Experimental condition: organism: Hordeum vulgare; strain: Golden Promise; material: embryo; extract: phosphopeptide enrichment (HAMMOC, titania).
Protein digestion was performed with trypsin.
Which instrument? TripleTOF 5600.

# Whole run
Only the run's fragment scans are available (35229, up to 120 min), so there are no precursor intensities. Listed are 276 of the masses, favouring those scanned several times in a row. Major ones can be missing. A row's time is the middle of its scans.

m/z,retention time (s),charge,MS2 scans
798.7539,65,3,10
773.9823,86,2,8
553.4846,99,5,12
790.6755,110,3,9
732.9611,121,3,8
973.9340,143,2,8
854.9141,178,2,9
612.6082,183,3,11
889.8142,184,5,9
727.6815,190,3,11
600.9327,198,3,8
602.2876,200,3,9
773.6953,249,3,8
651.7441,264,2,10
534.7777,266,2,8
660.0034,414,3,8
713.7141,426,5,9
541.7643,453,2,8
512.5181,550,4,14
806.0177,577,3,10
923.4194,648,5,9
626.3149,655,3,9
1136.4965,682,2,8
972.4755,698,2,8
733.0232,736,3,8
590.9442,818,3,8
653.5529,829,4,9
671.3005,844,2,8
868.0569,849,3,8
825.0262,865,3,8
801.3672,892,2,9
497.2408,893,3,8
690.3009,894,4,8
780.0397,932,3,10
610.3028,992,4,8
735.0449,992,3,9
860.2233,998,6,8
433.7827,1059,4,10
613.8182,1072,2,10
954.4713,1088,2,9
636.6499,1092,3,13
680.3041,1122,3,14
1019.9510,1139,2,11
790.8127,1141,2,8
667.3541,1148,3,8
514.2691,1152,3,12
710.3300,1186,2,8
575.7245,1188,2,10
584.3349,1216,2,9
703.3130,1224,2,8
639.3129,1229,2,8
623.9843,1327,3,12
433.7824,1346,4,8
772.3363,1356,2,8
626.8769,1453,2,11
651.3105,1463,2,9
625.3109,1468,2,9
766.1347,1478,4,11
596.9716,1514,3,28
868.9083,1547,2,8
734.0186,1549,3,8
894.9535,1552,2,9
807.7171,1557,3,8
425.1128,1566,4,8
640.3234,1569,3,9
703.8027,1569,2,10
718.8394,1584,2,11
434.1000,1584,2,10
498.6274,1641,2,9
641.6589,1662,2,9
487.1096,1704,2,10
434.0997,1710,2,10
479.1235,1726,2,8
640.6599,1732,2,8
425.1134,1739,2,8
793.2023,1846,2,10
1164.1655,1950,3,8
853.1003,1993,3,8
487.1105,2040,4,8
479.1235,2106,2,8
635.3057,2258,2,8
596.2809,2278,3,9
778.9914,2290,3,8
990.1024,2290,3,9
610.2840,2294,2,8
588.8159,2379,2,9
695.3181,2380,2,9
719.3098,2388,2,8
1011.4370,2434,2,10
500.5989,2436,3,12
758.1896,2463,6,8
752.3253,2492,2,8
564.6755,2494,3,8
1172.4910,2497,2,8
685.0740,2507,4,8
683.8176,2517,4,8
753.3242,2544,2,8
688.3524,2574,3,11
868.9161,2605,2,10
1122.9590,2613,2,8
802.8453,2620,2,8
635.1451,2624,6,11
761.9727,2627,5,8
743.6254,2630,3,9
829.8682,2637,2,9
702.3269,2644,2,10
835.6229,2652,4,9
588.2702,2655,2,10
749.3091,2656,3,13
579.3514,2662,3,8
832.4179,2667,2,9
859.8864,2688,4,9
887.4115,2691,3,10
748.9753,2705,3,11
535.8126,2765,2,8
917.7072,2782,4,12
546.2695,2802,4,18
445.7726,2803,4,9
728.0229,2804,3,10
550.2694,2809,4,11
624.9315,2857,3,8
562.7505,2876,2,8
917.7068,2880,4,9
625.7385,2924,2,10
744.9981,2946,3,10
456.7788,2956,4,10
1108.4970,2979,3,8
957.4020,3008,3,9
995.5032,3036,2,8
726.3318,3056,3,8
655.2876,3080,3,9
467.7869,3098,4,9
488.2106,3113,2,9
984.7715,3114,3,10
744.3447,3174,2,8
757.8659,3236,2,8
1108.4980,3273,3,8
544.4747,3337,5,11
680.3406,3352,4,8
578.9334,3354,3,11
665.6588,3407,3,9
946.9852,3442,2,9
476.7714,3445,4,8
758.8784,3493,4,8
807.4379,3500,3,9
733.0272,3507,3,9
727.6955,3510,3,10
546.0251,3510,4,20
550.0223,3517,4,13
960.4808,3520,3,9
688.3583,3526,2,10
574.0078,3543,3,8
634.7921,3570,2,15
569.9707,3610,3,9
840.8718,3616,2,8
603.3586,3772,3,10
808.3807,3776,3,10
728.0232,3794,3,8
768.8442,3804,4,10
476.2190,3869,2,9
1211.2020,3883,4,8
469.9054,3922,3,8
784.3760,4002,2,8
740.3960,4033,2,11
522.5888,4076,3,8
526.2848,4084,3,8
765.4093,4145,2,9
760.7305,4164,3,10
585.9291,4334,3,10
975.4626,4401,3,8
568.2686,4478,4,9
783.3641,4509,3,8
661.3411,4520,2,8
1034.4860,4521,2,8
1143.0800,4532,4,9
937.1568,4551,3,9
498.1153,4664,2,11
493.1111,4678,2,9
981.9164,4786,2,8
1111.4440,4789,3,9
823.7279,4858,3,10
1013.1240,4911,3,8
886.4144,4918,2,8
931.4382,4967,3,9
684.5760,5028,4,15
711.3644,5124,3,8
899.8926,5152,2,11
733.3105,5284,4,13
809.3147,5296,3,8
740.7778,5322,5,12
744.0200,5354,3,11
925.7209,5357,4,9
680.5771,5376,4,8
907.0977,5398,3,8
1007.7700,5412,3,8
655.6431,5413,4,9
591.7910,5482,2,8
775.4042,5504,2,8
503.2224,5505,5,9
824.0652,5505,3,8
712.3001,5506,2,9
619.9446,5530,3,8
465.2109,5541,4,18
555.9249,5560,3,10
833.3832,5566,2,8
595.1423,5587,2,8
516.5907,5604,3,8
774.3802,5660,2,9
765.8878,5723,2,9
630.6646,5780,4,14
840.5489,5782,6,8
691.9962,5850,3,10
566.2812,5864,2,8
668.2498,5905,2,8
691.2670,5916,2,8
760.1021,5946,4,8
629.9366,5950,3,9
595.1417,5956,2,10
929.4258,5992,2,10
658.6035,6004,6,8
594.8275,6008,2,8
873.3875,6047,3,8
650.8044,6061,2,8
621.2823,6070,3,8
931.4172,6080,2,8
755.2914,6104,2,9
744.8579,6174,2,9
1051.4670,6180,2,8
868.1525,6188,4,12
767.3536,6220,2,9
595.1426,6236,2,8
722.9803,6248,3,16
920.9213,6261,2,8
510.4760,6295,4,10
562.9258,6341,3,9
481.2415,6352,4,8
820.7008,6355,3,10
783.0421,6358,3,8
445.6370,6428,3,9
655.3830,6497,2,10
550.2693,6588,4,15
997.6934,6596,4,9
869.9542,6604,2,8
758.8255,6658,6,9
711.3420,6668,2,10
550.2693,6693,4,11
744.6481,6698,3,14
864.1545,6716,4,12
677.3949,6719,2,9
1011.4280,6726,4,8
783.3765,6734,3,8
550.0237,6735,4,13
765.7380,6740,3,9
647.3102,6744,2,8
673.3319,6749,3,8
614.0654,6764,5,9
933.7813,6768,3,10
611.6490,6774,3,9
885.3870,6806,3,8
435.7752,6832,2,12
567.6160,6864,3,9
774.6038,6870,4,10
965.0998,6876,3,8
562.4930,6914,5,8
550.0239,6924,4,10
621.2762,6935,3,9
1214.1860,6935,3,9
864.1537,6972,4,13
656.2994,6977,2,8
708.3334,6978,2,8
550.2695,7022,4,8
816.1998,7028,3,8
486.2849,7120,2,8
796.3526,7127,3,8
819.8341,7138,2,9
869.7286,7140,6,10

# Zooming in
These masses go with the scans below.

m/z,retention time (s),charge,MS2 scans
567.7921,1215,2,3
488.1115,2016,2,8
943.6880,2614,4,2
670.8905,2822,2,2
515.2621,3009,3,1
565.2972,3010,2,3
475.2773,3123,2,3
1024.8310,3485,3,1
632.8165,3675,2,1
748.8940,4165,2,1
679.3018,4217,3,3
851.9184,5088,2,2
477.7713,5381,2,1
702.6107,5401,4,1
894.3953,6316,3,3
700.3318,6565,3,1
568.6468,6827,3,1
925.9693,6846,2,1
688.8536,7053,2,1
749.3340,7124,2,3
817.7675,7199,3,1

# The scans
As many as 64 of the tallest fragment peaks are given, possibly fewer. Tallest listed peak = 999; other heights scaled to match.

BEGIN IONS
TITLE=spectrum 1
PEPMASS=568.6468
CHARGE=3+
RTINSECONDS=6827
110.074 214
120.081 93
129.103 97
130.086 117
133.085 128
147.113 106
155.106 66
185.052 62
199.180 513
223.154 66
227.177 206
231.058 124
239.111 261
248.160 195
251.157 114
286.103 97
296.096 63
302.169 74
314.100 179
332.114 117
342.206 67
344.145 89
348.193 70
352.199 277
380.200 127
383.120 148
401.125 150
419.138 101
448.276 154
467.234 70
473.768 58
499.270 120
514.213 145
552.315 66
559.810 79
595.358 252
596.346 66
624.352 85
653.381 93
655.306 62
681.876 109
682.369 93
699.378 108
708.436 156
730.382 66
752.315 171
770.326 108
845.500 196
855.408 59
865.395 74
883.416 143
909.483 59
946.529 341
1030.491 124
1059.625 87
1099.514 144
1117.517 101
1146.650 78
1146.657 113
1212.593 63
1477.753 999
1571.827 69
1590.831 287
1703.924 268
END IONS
Likeliest peptide: LLDDTSITHLFSITK 99%
Assigned peaks: 1477.753 y13, 199.180 a2, 946.529 y8, 1590.831 y14, 352.199 ITH internal, 1703.924 parent, 110.074 immonium H, 227.177 b2, 845.500 y7, 248.160 y2, 708.436 y6, 448.276 y4, 499.270 THLF internal, 130.086 y1-NH3, 681.876 y12^2+, 147.113 y1, 419.138 DDTS internal, 129.103 y1-H2O, 120.081 immonium F, 344.145 LDD internal, 1059.625 y9, 624.352 y11^2+, 1146.650 y10, 302.169 TSI internal, 348.193 LFS internal, 342.206 b3, 730.382 y13-H2O^2+, 473.768 y8^2+

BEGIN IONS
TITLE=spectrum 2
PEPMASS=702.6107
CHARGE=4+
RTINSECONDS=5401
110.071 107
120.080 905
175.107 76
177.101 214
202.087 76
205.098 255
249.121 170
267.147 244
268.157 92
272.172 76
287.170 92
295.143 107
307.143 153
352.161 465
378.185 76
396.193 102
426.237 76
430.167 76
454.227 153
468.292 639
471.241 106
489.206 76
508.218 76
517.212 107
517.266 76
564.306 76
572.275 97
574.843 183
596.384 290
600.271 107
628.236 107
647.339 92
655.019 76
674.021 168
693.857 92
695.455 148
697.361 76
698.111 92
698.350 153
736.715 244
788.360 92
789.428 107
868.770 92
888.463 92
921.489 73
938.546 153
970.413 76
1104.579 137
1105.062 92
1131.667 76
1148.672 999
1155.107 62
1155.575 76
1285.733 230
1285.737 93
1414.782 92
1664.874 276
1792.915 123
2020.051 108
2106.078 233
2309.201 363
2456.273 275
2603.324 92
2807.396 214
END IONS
Likeliest peptide: GFFFTTSGGLQSYEHPLNEVKPVPR 99%
Assigned peaks: 1148.672 y10, 120.080 immonium F, 468.292 y4, 352.161 b3, 2309.201 y21, 596.384 y5, 1664.874 y14, 2456.273 y22, 205.098 b2, 267.147 FF-CO internal, 736.715 y20^3+, 177.101 a2, 574.843 y10^2+, 249.121 FT internal, 674.021 y18^3+, 454.227 PLNE internal, 698.350 parent-NH3^4+, 938.546 y8, 695.455 y6, 1104.579 y20^2+, 1792.915 y15, 2020.051 y18, 600.271 b5, 110.071 immonium H, 295.143 FF internal, 789.428 y13^2+, 396.193 FFT internal, 1285.737 y11, 1414.782 y12, 698.111 parent-H2O^4+, 788.360 b7, 888.463 y15-NH3^2+, 2603.324 y23, 272.172 y2, 655.019 y17^3+, 1131.667 y10-NH3, 1155.107 y21^2+

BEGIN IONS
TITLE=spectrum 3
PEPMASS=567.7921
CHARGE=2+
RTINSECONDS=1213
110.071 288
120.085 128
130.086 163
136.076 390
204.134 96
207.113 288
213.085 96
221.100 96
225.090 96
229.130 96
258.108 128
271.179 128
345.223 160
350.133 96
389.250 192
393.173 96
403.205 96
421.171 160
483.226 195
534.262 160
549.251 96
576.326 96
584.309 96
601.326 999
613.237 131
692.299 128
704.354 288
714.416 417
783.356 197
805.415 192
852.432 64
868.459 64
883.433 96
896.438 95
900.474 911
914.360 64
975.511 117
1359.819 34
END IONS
Likeliest peptide: AYGELPDTLR 90%
Assigned peaks: 601.326 y5, 900.474 y8, 714.416 y6, 136.076 immonium Y, 207.113 a2, 389.250 y3, 421.171 b4, 534.262 b5, 271.179 y2-NH3, 213.085 PD internal, 350.133 YGE internal, 584.309 y5-NH3
Probable second peptide in the scan: DAAM[Oxidation]HALGLTGDQTVGK, 3+, precursor 567.61. Ions: 204.134 y2, 258.108 b3, 613.237 b6, 704.354 y7, 975.511 y10

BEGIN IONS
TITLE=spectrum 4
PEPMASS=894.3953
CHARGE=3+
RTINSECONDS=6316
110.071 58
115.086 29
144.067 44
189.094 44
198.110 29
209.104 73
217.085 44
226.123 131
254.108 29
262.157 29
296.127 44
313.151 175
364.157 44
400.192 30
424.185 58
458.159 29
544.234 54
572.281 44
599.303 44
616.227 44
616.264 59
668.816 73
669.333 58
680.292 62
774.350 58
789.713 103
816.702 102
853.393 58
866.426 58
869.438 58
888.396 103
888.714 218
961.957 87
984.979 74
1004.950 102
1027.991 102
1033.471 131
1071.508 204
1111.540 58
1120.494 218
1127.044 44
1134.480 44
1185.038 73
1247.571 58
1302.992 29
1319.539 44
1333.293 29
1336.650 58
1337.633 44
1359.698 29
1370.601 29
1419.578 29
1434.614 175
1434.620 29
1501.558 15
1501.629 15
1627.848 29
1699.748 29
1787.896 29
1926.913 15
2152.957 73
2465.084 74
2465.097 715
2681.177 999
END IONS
Likeliest peptide: DTPQSSGSSSTVLPSGSRPSSS[Phospho]YSSR 20% / DTPQSSGSSSTVLPSGSRPSSSYS[Phospho]SR 20% / DTPQSSGSSSTVLPSGSRPSS[Phospho]SYSSR 15% / DTPQSSGSSSTVLPSGSRPS[Phospho]SSYSSR 10%
The doubt is over which residue is modified.
Assigned peaks (best match): 2681.177 parent, 2465.097 y24, 888.714 parent-NH3^3+, 1120.494 y22^2+, 1071.508 y22-H3PO4^2+, 313.151 PQS internal, 1434.614 y13, 1033.471 y20^2+, 888.396 parent-H2O^3+, 1027.991 y21-H3PO4^2+, 1004.950 y19^2+, 668.816 y13-H3PO4^2+, 2152.957 y21, 616.264 b6, 424.185 b4-H2O, 774.350 y14^2+, 866.426 b18^2+, 1247.571 b13, 1336.650 y13-H3PO4, 544.234 PQSSGS internal, 217.085 b2, 296.127 b3-H2O, 1134.480 b12, 1319.539 y12-H2O

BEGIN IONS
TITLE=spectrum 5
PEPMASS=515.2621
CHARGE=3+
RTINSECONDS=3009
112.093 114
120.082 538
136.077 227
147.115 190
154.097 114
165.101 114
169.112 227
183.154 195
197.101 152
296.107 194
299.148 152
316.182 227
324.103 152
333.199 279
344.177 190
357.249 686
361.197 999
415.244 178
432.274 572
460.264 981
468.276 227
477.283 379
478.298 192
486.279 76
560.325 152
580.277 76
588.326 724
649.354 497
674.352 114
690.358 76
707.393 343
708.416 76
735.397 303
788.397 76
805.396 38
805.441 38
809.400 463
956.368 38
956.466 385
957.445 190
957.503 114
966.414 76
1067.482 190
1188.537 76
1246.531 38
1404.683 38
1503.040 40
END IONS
Likeliest peptide: RGFVQFC[Carbamidomethyl]YEPIK 99%
Assigned peaks: 361.197 b3, 460.264 b4, 588.326 b5, 357.249 y3, 432.274 a4, 120.082 immonium F, 649.354 y5, 809.400 y6, 956.466 y7, 735.397 b6, 333.199 a3, 136.077 immonium Y, 316.182 y5-H2O^2+, 468.276 y4-H2O, 296.107 C[Carbamidomethyl]Y-CO internal, 147.115 y1, 344.177 b3-NH3, 1067.482 y8-NH3, 197.101 b2-NH3, 324.103 C[Carbamidomethyl]Y internal

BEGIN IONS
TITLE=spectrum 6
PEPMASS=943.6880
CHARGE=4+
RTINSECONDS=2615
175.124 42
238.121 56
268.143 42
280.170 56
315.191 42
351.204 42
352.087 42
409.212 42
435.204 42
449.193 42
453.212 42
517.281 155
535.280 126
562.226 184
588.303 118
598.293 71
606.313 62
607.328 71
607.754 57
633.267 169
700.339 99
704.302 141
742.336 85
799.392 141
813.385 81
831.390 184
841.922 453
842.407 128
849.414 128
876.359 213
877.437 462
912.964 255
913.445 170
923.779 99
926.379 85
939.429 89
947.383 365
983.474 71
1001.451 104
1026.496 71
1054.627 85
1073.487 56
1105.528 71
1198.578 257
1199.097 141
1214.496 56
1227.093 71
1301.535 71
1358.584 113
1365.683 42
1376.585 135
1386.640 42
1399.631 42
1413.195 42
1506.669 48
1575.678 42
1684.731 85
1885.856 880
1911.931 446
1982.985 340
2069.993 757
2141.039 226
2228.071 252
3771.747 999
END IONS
Likeliest peptide: PSS[Phospho]PLAAGDAPSTSGPASASASAAPADDDDRVFLVQHR 65% / PS[Phospho]SPLAAGDAPSTSGPASASASAAPADDDDRVFLVQHR 25%
The doubt is over which residue is modified.
Assigned peaks (best match): 3771.747 parent, 2069.993 y19, 877.437 y15^2+, 841.922 y14^2+, 1911.931 y17, 947.383 b10, 1982.985 y18, 1198.578 y23^2+, 912.964 y16^2+, 2228.071 y21, 2141.039 y20, 876.359 b9, 562.226 b5, 633.267 b6, 704.302 b7, 799.392 y23^3+, 1376.585 b15, 849.414 b10-H3PO4, 535.280 b6-H3PO4, 1358.584 b15-H2O, 939.429 parent-NH3^4+, 1054.627 y8, 1684.731 b19-H2O, 1105.528 y21-H2O^2+, 1227.093 y24^2+, 983.474 y18-NH3^2+, 1026.496 y19-H2O^2+, 1301.535 b14-H2O, 606.313 b7-H3PO4, 1214.496 b13-H2O, 352.087 b3, 1413.195 y28^2+

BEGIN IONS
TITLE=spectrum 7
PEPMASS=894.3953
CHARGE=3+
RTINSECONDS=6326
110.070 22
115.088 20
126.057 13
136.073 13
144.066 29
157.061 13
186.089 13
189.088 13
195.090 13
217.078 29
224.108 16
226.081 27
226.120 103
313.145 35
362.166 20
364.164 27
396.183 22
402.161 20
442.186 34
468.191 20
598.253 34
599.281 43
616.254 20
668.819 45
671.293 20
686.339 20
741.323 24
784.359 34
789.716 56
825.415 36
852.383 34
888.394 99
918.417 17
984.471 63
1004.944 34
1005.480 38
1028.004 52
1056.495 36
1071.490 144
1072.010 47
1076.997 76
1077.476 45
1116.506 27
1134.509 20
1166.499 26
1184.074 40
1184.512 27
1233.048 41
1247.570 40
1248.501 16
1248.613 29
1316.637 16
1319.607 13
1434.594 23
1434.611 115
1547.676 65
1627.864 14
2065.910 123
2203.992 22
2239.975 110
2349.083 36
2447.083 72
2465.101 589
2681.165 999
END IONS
Likeliest peptide: DTPQSSGSSSTVLPSGSRPSS[Phospho]SYSSR 30% / DTPQSSGSSSTVLPSGSRPS[Phospho]SSYSSR 25% / DTPQSSGSSSTVLPSGS[Phospho]RPSSSYSSR 15% / DTPQSSGSSSTVLPS[Phospho]GSRPSSSYSSR 10%
The doubt is over which residue is modified.
Assigned peaks (best match): 2681.165 parent, 2465.101 y24, 1071.490 y22-H3PO4^2+, 2065.910 y20, 2239.975 y22, 226.120 PQ internal, 888.394 parent-H2O^3+, 1076.997 y21^2+, 2447.083 y24-H2O, 1547.676 y14, 984.471 y20-H3PO4^2+, 1028.004 y21-H3PO4^2+, 668.819 y13-H3PO4^2+, 599.281 y5, 1233.048 y24^2+, 1184.074 y24-H3PO4^2+, 1247.570 b13, 825.415 y16-H3PO4^2+, 442.186 b4, 598.253 b6-H2O, 852.383 y8-H3PO4, 1004.944 y19^2+, 217.078 b2, 1184.512 y23^2+, 1434.594 y13, 616.254 b6, 1134.509 b12, 136.073 immonium Y, 189.088 a2

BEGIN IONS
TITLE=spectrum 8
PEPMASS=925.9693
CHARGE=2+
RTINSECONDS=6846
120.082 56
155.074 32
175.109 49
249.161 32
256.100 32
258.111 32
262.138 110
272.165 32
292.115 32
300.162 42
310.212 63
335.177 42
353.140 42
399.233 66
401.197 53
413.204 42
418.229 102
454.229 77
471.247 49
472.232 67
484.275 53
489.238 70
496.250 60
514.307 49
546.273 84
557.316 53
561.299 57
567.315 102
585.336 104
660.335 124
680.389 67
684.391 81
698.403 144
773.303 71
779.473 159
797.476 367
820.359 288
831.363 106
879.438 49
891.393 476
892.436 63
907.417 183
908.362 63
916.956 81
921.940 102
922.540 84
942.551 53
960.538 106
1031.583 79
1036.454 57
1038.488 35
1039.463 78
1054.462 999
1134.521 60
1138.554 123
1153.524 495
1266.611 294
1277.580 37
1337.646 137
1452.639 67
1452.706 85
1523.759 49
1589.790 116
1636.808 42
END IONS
Likeliest peptide: LTLADALVYAC[Carbamidomethyl]NQGVDK 99%
Assigned peaks: 1054.462 y9, 1153.524 y10, 891.393 y8, 797.476 b8, 1266.611 y11, 820.359 y7, 779.473 b8-H2O, 698.403 b7, 1337.646 y12, 660.335 y6, 1589.790 b15, 262.138 y2, 960.538 b9, 567.315 b6-H2O, 418.229 y4, 916.956 parent-H2O^2+, 1031.583 b10, 680.389 b7-H2O, 310.212 b3-H2O, 1036.454 y9-H2O, 401.197 y4-NH3, 1636.808 y15

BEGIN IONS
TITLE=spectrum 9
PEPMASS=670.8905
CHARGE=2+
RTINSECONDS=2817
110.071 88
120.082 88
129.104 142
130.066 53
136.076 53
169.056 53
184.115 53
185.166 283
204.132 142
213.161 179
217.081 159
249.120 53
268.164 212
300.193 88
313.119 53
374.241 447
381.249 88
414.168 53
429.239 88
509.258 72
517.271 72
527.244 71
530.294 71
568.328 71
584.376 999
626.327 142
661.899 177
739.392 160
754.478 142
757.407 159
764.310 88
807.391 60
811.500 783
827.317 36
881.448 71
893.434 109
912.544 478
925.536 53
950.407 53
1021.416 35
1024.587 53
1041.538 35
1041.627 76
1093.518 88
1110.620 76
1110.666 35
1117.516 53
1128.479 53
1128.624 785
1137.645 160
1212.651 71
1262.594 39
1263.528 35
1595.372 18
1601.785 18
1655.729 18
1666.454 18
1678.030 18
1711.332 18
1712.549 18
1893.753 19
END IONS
Likeliest peptide: VLSETGGIPIGIGK 99%
Assigned peaks: 584.376 y6, 1128.624 y12, 811.500 y9, 912.544 y10, 374.241 y4, 185.166 a2, 268.164 GIP internal, 213.161 b2, 661.899 parent-H2O^2+, 739.392 b8-H2O, 1137.645 b12, 217.081 SE internal, 757.407 b8, 204.132 y2, 754.478 y8, 300.193 b3, 381.249 GIPI internal, 429.239 b4, 1110.620 y12-H2O, 1024.587 b11

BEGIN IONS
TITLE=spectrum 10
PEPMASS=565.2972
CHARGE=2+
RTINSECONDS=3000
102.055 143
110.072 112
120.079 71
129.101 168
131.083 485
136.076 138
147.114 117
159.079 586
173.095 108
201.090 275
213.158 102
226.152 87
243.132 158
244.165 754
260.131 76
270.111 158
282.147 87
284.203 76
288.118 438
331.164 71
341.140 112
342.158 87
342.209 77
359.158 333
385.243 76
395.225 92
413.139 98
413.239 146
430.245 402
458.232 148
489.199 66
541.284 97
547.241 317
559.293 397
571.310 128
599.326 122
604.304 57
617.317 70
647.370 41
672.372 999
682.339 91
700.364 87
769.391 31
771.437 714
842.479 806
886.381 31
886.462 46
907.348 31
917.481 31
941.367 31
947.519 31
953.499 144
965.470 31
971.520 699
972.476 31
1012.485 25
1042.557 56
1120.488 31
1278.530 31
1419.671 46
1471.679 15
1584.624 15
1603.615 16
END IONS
Likeliest peptide: SAEAVLEWPK 99%
Assigned peaks: 672.372 y5, 842.479 y7, 244.165 y2, 771.437 y6, 971.520 y8, 159.079 b2, 131.083 a2, 288.118 b3, 430.245 y3, 559.293 y4, 359.158 b4, 129.101 y1-H2O, 270.111 b3-H2O, 458.232 b5, 413.239 EAVL internal, 953.499 y8-H2O, 102.055 immonium E, 571.310 b6, 147.114 y1, 341.140 b4-H2O, 213.158 VL internal, 541.284 y4-H2O, 682.339 b7-H2O, 700.364 b7, 331.164 a4, 1042.557 y9, 965.470 b9-H2O

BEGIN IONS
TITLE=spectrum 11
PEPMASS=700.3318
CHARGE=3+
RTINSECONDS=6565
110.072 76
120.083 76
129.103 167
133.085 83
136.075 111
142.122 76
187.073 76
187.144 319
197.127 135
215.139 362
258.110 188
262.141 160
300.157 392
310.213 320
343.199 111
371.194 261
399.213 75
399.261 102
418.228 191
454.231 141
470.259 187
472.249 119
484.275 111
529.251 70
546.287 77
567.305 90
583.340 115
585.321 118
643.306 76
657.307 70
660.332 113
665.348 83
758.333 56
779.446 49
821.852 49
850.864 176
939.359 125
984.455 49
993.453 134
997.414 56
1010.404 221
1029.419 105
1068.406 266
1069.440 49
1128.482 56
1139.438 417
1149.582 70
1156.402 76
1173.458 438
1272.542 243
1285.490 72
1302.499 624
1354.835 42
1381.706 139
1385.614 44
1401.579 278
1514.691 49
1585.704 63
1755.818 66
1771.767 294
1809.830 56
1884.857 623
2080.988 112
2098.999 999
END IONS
Relative to scan 8, the neutral mass is about 248.05 Da heavier. Shared peaks include scan 8's y2, y4 and y6. Moved by the same mass: scan 8's y7 to 1068.406, y8 to 1139.438, y9 to 1302.499, y10 to 1401.579, y11 to 1514.691.
Likeliest peptide: LTLADALVYAC[Glutathione]NQGVDK 90%
Assigned peaks: 1302.499 y9, 1884.857 y15, 1139.438 y8, 300.157 LAD internal, 215.139 b2, 310.213 b3-H2O, 187.144 a2, 1771.767 y14, 1401.579 y10, 1068.406 y7, 371.194 LADA internal, 418.228 y4, 258.110 ADA internal, 850.864 y13^2+, 129.103 y1-H2O, 262.141 y2, 197.127 b2-H2O, 993.453 y16^2+, 585.321 b6, 660.332 y6, 136.075 immonium Y, 343.199 y3-H2O, 399.261 b4, 567.305 b6-H2O, 546.287 y5, 187.073 AD internal, 643.306 y6-NH3, 1285.490 y9-NH3, 1585.704 y12, 984.455 y16-H2O^2+, 1514.691 y11

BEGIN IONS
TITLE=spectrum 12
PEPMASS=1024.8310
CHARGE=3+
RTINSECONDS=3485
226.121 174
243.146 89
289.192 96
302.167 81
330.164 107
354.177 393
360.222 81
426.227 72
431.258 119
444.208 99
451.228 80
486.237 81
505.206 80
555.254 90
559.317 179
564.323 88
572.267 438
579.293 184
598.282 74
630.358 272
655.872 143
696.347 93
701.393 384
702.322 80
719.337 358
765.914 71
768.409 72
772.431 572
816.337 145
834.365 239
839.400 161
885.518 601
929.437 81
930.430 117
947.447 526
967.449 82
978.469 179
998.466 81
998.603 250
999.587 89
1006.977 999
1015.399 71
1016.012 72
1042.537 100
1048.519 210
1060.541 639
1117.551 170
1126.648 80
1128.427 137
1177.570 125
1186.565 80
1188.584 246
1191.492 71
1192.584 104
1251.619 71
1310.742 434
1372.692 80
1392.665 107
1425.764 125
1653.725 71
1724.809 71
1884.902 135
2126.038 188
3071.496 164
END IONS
Likeliest peptide: [Acetyl]-SSLNQFDLLGADDNDDPSQLLAAAQAAAAK 99%
Assigned peaks: 1006.977 y21^2+, 1060.541 b9, 885.518 y10, 772.431 y9, 947.447 b8, 572.267 b5, 1310.742 y14, 701.393 y8, 719.337 b6, 630.358 y7, 998.603 y11, 1188.584 b11, 834.365 b7, 2126.038 y22, 559.317 y6, 978.469 y20^2+, 1117.551 b10, 816.337 b7-H2O, 655.872 y14^2+, 1884.902 y19, 1425.764 y15, 1177.570 y24^2+, 431.258 y5, 930.430 b8-NH3, 330.164 b3, 1042.537 b9-H2O, 444.208 b4, 289.192 y3, 360.222 y4, 929.437 b8-H2O, 998.466 y21-NH3^2+, 302.167 a3, 1126.648 y12, 505.206 NQFD internal, 702.322 b6-NH3

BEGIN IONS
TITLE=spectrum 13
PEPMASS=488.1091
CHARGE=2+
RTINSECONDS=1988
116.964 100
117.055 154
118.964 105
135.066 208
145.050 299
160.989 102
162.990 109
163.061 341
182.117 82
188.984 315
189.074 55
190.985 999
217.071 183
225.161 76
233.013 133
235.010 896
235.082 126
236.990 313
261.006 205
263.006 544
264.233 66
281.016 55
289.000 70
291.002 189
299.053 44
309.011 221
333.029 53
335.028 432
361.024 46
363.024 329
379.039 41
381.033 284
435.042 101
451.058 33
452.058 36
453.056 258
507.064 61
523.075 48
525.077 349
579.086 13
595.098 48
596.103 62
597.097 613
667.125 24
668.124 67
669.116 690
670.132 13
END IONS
Likeliest peptide: unassigned

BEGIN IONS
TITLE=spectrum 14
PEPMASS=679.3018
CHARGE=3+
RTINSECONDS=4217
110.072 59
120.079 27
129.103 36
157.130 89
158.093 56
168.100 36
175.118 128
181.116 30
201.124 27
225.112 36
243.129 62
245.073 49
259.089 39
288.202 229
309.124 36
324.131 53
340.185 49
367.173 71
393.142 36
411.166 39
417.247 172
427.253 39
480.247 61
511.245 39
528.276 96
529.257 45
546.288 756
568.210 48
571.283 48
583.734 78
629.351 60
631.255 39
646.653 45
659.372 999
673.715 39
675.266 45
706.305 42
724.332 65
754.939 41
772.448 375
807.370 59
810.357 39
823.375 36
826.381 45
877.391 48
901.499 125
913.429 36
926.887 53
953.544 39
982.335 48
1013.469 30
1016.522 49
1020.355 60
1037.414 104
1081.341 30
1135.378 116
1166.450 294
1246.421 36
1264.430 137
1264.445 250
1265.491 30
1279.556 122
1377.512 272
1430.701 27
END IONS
Likeliest peptide: LADAHS[Phospho]ETDDELIEELR 50% / LADAHSET[Phospho]DDELIEELR 50%
The doubt is over which residue is modified.
Assigned peaks (best match): 659.372 y5, 546.288 y4, 772.448 y6, 1166.450 b11-H3PO4, 1377.512 b12, 288.202 y2, 417.247 y3, 1264.430 b11, 175.118 y1, 901.499 y7, 1279.556 b12-H3PO4, 1135.378 b10, 1037.414 b10-H3PO4, 528.276 y4-H2O, 583.734 b11-H3PO4^2+, 1020.355 b9, 110.072 immonium H, 807.370 b8-H3PO4, 158.093 y1-NH3, 324.131 DAH internal, 1016.522 y8, 568.210 b10^2+, 877.391 y15-H3PO4^2+, 529.257 y4-NH3, 646.653 parent-H3PO4^3+, 706.305 b7-H3PO4, 1246.421 b11-H2O

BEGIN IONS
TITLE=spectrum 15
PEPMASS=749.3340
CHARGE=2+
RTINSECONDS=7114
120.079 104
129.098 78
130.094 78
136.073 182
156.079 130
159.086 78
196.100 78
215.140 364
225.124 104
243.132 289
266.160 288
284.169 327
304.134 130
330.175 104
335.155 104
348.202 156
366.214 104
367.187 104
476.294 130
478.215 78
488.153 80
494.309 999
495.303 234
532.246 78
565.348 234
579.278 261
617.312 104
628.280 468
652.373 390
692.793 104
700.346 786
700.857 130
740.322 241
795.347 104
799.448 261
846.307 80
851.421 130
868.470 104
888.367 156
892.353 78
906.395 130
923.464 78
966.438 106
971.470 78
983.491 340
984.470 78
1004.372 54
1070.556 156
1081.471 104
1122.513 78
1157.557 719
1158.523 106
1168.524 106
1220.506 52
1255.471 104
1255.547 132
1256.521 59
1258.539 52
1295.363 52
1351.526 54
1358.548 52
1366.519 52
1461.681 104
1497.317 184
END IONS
Likeliest peptide: LESSDS[Phospho]FSAPLHK 98%
Assigned peaks: 494.309 y4, 700.346 parent-H3PO4^2+, 1157.557 y11-H3PO4, 628.280 y11^2+, 652.373 y6, 215.140 a2, 983.491 y9-H3PO4, 284.169 y2, 243.132 b2, 266.160 y2-H2O, 579.278 y11-H3PO4^2+, 799.448 y7, 740.322 parent-H2O^2+, 565.348 y5, 348.202 PLH internal, 1255.547 y11, 906.395 b9-H3PO4, 966.438 y8, 1168.524 y10, 120.079 immonium F, 225.124 b2-H2O, 692.793 y12^2+, 868.470 y8-H3PO4, 1081.471 y9, 846.307 b7, 1004.372 b9

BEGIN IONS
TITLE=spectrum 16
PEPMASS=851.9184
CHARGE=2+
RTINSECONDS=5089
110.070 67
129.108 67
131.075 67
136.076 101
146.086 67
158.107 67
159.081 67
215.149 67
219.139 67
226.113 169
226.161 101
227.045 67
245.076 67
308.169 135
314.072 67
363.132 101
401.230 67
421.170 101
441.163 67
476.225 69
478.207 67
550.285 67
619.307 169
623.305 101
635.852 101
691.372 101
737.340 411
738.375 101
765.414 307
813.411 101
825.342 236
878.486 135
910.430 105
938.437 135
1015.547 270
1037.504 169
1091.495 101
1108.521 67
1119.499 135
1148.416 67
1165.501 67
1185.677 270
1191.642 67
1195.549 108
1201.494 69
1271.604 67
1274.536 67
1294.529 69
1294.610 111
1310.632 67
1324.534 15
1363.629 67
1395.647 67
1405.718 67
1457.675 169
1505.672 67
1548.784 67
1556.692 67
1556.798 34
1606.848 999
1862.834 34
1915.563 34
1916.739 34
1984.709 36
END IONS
Likeliest peptide: GEDSEGLHIVQEYVK 98%
Assigned peaks: 765.414 y6, 1015.547 y8, 1185.677 y10, 825.342 b8, 1037.504 b10, 1457.675 b13, 878.486 y7, 938.437 b9, 1294.610 b12, 910.430 a9, 136.076 immonium Y, 110.070 immonium H, 159.081 a2, 1556.692 b14

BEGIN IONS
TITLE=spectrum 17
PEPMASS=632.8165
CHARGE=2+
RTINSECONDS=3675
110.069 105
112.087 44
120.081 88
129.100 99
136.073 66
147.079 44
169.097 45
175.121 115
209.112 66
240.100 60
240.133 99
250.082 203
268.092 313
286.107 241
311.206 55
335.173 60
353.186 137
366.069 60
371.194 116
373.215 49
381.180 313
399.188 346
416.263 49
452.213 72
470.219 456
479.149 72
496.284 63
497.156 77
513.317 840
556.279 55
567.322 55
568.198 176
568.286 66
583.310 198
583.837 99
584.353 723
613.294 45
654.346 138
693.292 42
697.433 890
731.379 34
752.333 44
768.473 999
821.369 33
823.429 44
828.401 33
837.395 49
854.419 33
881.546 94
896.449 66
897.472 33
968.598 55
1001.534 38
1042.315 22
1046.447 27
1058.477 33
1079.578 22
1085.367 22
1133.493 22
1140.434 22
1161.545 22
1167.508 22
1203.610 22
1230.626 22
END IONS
Likeliest peptide: [Acetyl]-SS[Phospho]SLALAPAAVR 50% / [Acetyl]-S[Phospho]SSLALAPAAVR 45%
The doubt is over which residue is modified.
Assigned peaks (best match): 768.473 y8, 697.433 y7, 513.317 y5, 584.353 y6, 470.219 b5-H3PO4, 399.188 b4-H3PO4, 286.107 b3-H3PO4, 583.310 b6-H3PO4, 568.198 b5, 654.346 b7-H3PO4, 175.121 y1, 583.837 parent-H3PO4^2+, 240.133 APA internal, 881.546 y9, 497.156 b4, 479.149 b4-H2O, 568.286 y11^2+, 496.284 y5-NH3, 366.069 b3-H2O, 968.598 y10, 567.322 y6-NH3, 416.263 y4, 169.097 AP internal, 752.333 b7, 112.087 immonium R-NH3

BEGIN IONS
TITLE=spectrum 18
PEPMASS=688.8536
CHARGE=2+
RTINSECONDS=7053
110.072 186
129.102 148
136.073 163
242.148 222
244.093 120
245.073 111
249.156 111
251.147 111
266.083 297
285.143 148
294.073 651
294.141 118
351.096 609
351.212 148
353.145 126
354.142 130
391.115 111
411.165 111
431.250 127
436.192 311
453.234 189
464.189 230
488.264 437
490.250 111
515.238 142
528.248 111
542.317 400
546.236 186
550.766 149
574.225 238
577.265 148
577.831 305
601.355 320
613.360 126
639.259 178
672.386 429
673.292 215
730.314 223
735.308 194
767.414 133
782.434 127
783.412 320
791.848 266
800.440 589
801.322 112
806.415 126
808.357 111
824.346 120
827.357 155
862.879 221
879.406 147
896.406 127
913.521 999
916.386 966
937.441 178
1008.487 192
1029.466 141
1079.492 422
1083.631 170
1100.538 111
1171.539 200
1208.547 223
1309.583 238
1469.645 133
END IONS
Likeliest peptide: C[Trioxidation]AAGIIQAIGHFK 90%
Assigned peaks: 913.521 y8, 294.073 b3, 351.096 b4, 800.440 y7, 488.264 y4, 672.386 y6, 542.317 y10^2+, 601.355 y5, 783.412 y7-NH3, 577.831 y11^2+, 266.083 a3, 464.189 b5, 242.148 IQ internal, 110.072 immonium H, 1083.631 y10, 129.102 y1-H2O, 577.265 b6, 613.360 y12^2+

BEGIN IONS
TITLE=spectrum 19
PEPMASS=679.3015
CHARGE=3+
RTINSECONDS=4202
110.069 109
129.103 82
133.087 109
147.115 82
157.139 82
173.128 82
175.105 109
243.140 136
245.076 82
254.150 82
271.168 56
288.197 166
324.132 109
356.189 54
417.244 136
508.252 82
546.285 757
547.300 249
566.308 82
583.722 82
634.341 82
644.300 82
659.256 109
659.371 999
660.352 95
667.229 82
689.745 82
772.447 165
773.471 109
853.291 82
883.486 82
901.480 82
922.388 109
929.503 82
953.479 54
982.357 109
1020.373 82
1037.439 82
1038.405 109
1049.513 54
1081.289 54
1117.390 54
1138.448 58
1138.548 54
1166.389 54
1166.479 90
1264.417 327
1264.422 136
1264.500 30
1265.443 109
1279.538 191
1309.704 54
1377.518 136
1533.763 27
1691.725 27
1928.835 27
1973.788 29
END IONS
Likeliest peptide: LADAHS[Phospho]ETDDELIEELR 50% / LADAHSET[Phospho]DDELIEELR 40%
The doubt is over which residue is modified.
Assigned peaks (best match): 659.371 y5, 546.285 y4, 1279.538 b12-H3PO4, 288.197 y2, 772.447 y6, 417.244 y3, 1264.422 b11, 1377.518 b12, 110.069 immonium H, 922.388 b9-H3PO4, 1166.479 b11-H3PO4, 245.076 DE internal, 508.252 b5, 583.722 b11-H3PO4^2+, 883.486 y7-H2O, 1020.373 b9, 1117.390 b10-H2O

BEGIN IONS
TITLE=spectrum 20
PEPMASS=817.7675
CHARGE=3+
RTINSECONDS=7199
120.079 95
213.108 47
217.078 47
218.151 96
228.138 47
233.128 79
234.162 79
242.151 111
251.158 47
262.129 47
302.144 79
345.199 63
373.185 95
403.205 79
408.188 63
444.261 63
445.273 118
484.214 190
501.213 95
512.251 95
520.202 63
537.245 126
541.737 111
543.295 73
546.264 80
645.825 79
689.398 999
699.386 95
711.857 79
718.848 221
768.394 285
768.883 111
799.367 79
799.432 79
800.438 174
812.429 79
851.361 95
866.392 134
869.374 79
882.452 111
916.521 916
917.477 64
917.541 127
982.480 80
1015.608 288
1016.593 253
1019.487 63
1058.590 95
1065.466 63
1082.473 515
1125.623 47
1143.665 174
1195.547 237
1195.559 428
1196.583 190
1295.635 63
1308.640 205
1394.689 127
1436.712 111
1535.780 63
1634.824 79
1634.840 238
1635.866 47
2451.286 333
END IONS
Likeliest peptide: NVGHEISETDLLQVVQPFGAVAK 99%
Assigned peaks: 689.398 y7, 916.521 y9, 1082.473 b10, 1195.559 b11, 2451.286 parent, 1015.608 y10, 768.394 b14^2+, 1634.840 b15, 718.848 b13^2+, 1308.640 b12, 1143.665 y11, 800.438 y8-NH3, 866.392 b8, 537.245 b5, 445.273 y5, 1436.712 b13, 242.151 LQ internal, 541.737 b10^2+, 218.151 y2, 120.079 immonium F, 373.185 QPF internal, 645.825 b12-H2O^2+, 543.295 PFGAVA internal, 345.199 y7^2+, 1065.466 b10-NH3, 1535.780 b14

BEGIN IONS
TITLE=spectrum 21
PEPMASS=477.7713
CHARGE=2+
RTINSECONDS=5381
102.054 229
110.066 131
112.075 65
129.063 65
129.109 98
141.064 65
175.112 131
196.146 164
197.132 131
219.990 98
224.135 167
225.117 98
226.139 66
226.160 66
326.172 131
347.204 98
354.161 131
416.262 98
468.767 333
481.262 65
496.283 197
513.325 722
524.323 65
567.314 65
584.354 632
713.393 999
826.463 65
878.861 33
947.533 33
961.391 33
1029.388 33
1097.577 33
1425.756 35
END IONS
Likeliest peptide: QLEAPLQR 99%
Assigned peaks: 713.393 y6, 513.325 y4, 584.354 y5, 468.767 parent-H2O^2+, 102.054 immonium E, 496.283 y4-NH3, 224.135 b2-H2O, 354.161 b3-NH3, 416.262 y3, 567.314 y5-NH3

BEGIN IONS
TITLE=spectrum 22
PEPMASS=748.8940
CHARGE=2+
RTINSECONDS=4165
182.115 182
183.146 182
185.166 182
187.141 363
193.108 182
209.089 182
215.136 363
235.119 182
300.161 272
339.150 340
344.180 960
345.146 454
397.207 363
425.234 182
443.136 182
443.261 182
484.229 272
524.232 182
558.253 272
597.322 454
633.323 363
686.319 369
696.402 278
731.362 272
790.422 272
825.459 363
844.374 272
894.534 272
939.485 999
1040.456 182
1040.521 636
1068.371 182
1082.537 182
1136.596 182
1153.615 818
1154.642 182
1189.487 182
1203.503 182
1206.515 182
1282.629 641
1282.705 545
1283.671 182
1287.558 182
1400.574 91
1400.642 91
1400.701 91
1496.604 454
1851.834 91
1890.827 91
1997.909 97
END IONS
Likeliest peptide: TLEITNEVLSSYK 99%
Assigned peaks: 939.485 y8, 344.180 b3, 1153.615 y10, 1282.629 y11, 1040.521 y9, 597.322 y5, 187.141 a2, 215.136 b2, 397.207 y3, 633.323 y11-NH3^2+, 696.402 y6, 1136.596 y10-NH3

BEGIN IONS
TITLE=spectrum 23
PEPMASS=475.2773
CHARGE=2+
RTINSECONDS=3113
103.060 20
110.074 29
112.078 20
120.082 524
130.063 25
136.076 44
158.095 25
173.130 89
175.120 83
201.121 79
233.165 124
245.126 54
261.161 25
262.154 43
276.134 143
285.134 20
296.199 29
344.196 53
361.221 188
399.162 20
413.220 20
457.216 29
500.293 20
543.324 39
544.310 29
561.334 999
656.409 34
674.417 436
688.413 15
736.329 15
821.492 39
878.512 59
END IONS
Likeliest peptide: AGFISLVSR 99%
Assigned peaks: 561.334 y5, 120.082 immonium F, 674.417 y6, 361.221 y3, 276.134 b3, 233.165 FI-CO internal, 175.120 y1, 878.512 y8, 245.126 y2-NH3, 344.196 y3-NH3, 262.154 y2, 543.324 y5-H2O, 821.492 y7, 656.409 y6-H2O, 544.310 y5-NH3, 158.095 y1-NH3, 261.161 FI internal, 688.413 b7

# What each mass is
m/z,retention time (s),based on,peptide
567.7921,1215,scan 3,AYGELPDTLR
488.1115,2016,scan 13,unknown
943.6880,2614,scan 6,PSS[Phospho]PLAAGDAPSTSGPASASASAAPADDDDRVFLVQHR (site uncertain)
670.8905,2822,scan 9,VLSETGGIPIGIGK
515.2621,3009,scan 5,RGFVQFC[Carbamidomethyl]YEPIK
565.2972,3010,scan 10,SAEAVLEWPK
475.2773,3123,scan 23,AGFISLVSR
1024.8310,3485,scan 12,[Acetyl]-SSLNQFDLLGADDNDDPSQLLAAAQAAAAK
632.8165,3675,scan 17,[Acetyl]-SS[Phospho]SLALAPAAVR (site uncertain)
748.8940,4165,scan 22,TLEITNEVLSSYK
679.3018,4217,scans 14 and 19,LADAHS[Phospho]ETDDELIEELR (site uncertain)
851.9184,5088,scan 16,GEDSEGLHIVQEYVK
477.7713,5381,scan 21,QLEAPLQR
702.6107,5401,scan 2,GFFFTTSGGLQSYEHPLNEVKPVPR
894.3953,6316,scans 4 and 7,DTPQSSGSSSTVLPSGSRPSS[Phospho]SYSSR (only a guess)
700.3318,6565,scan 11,LTLADALVYAC[Glutathione]NQGVDK
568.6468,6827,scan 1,LLDDTSITHLFSITK
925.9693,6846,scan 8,LTLADALVYAC[Carbamidomethyl]NQGVDK
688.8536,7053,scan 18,C[Trioxidation]AAGIIQAIGHFK
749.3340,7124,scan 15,LESSDS[Phospho]FSAPLHK
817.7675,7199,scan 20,NVGHEISETDLLQVVQPFGAVAK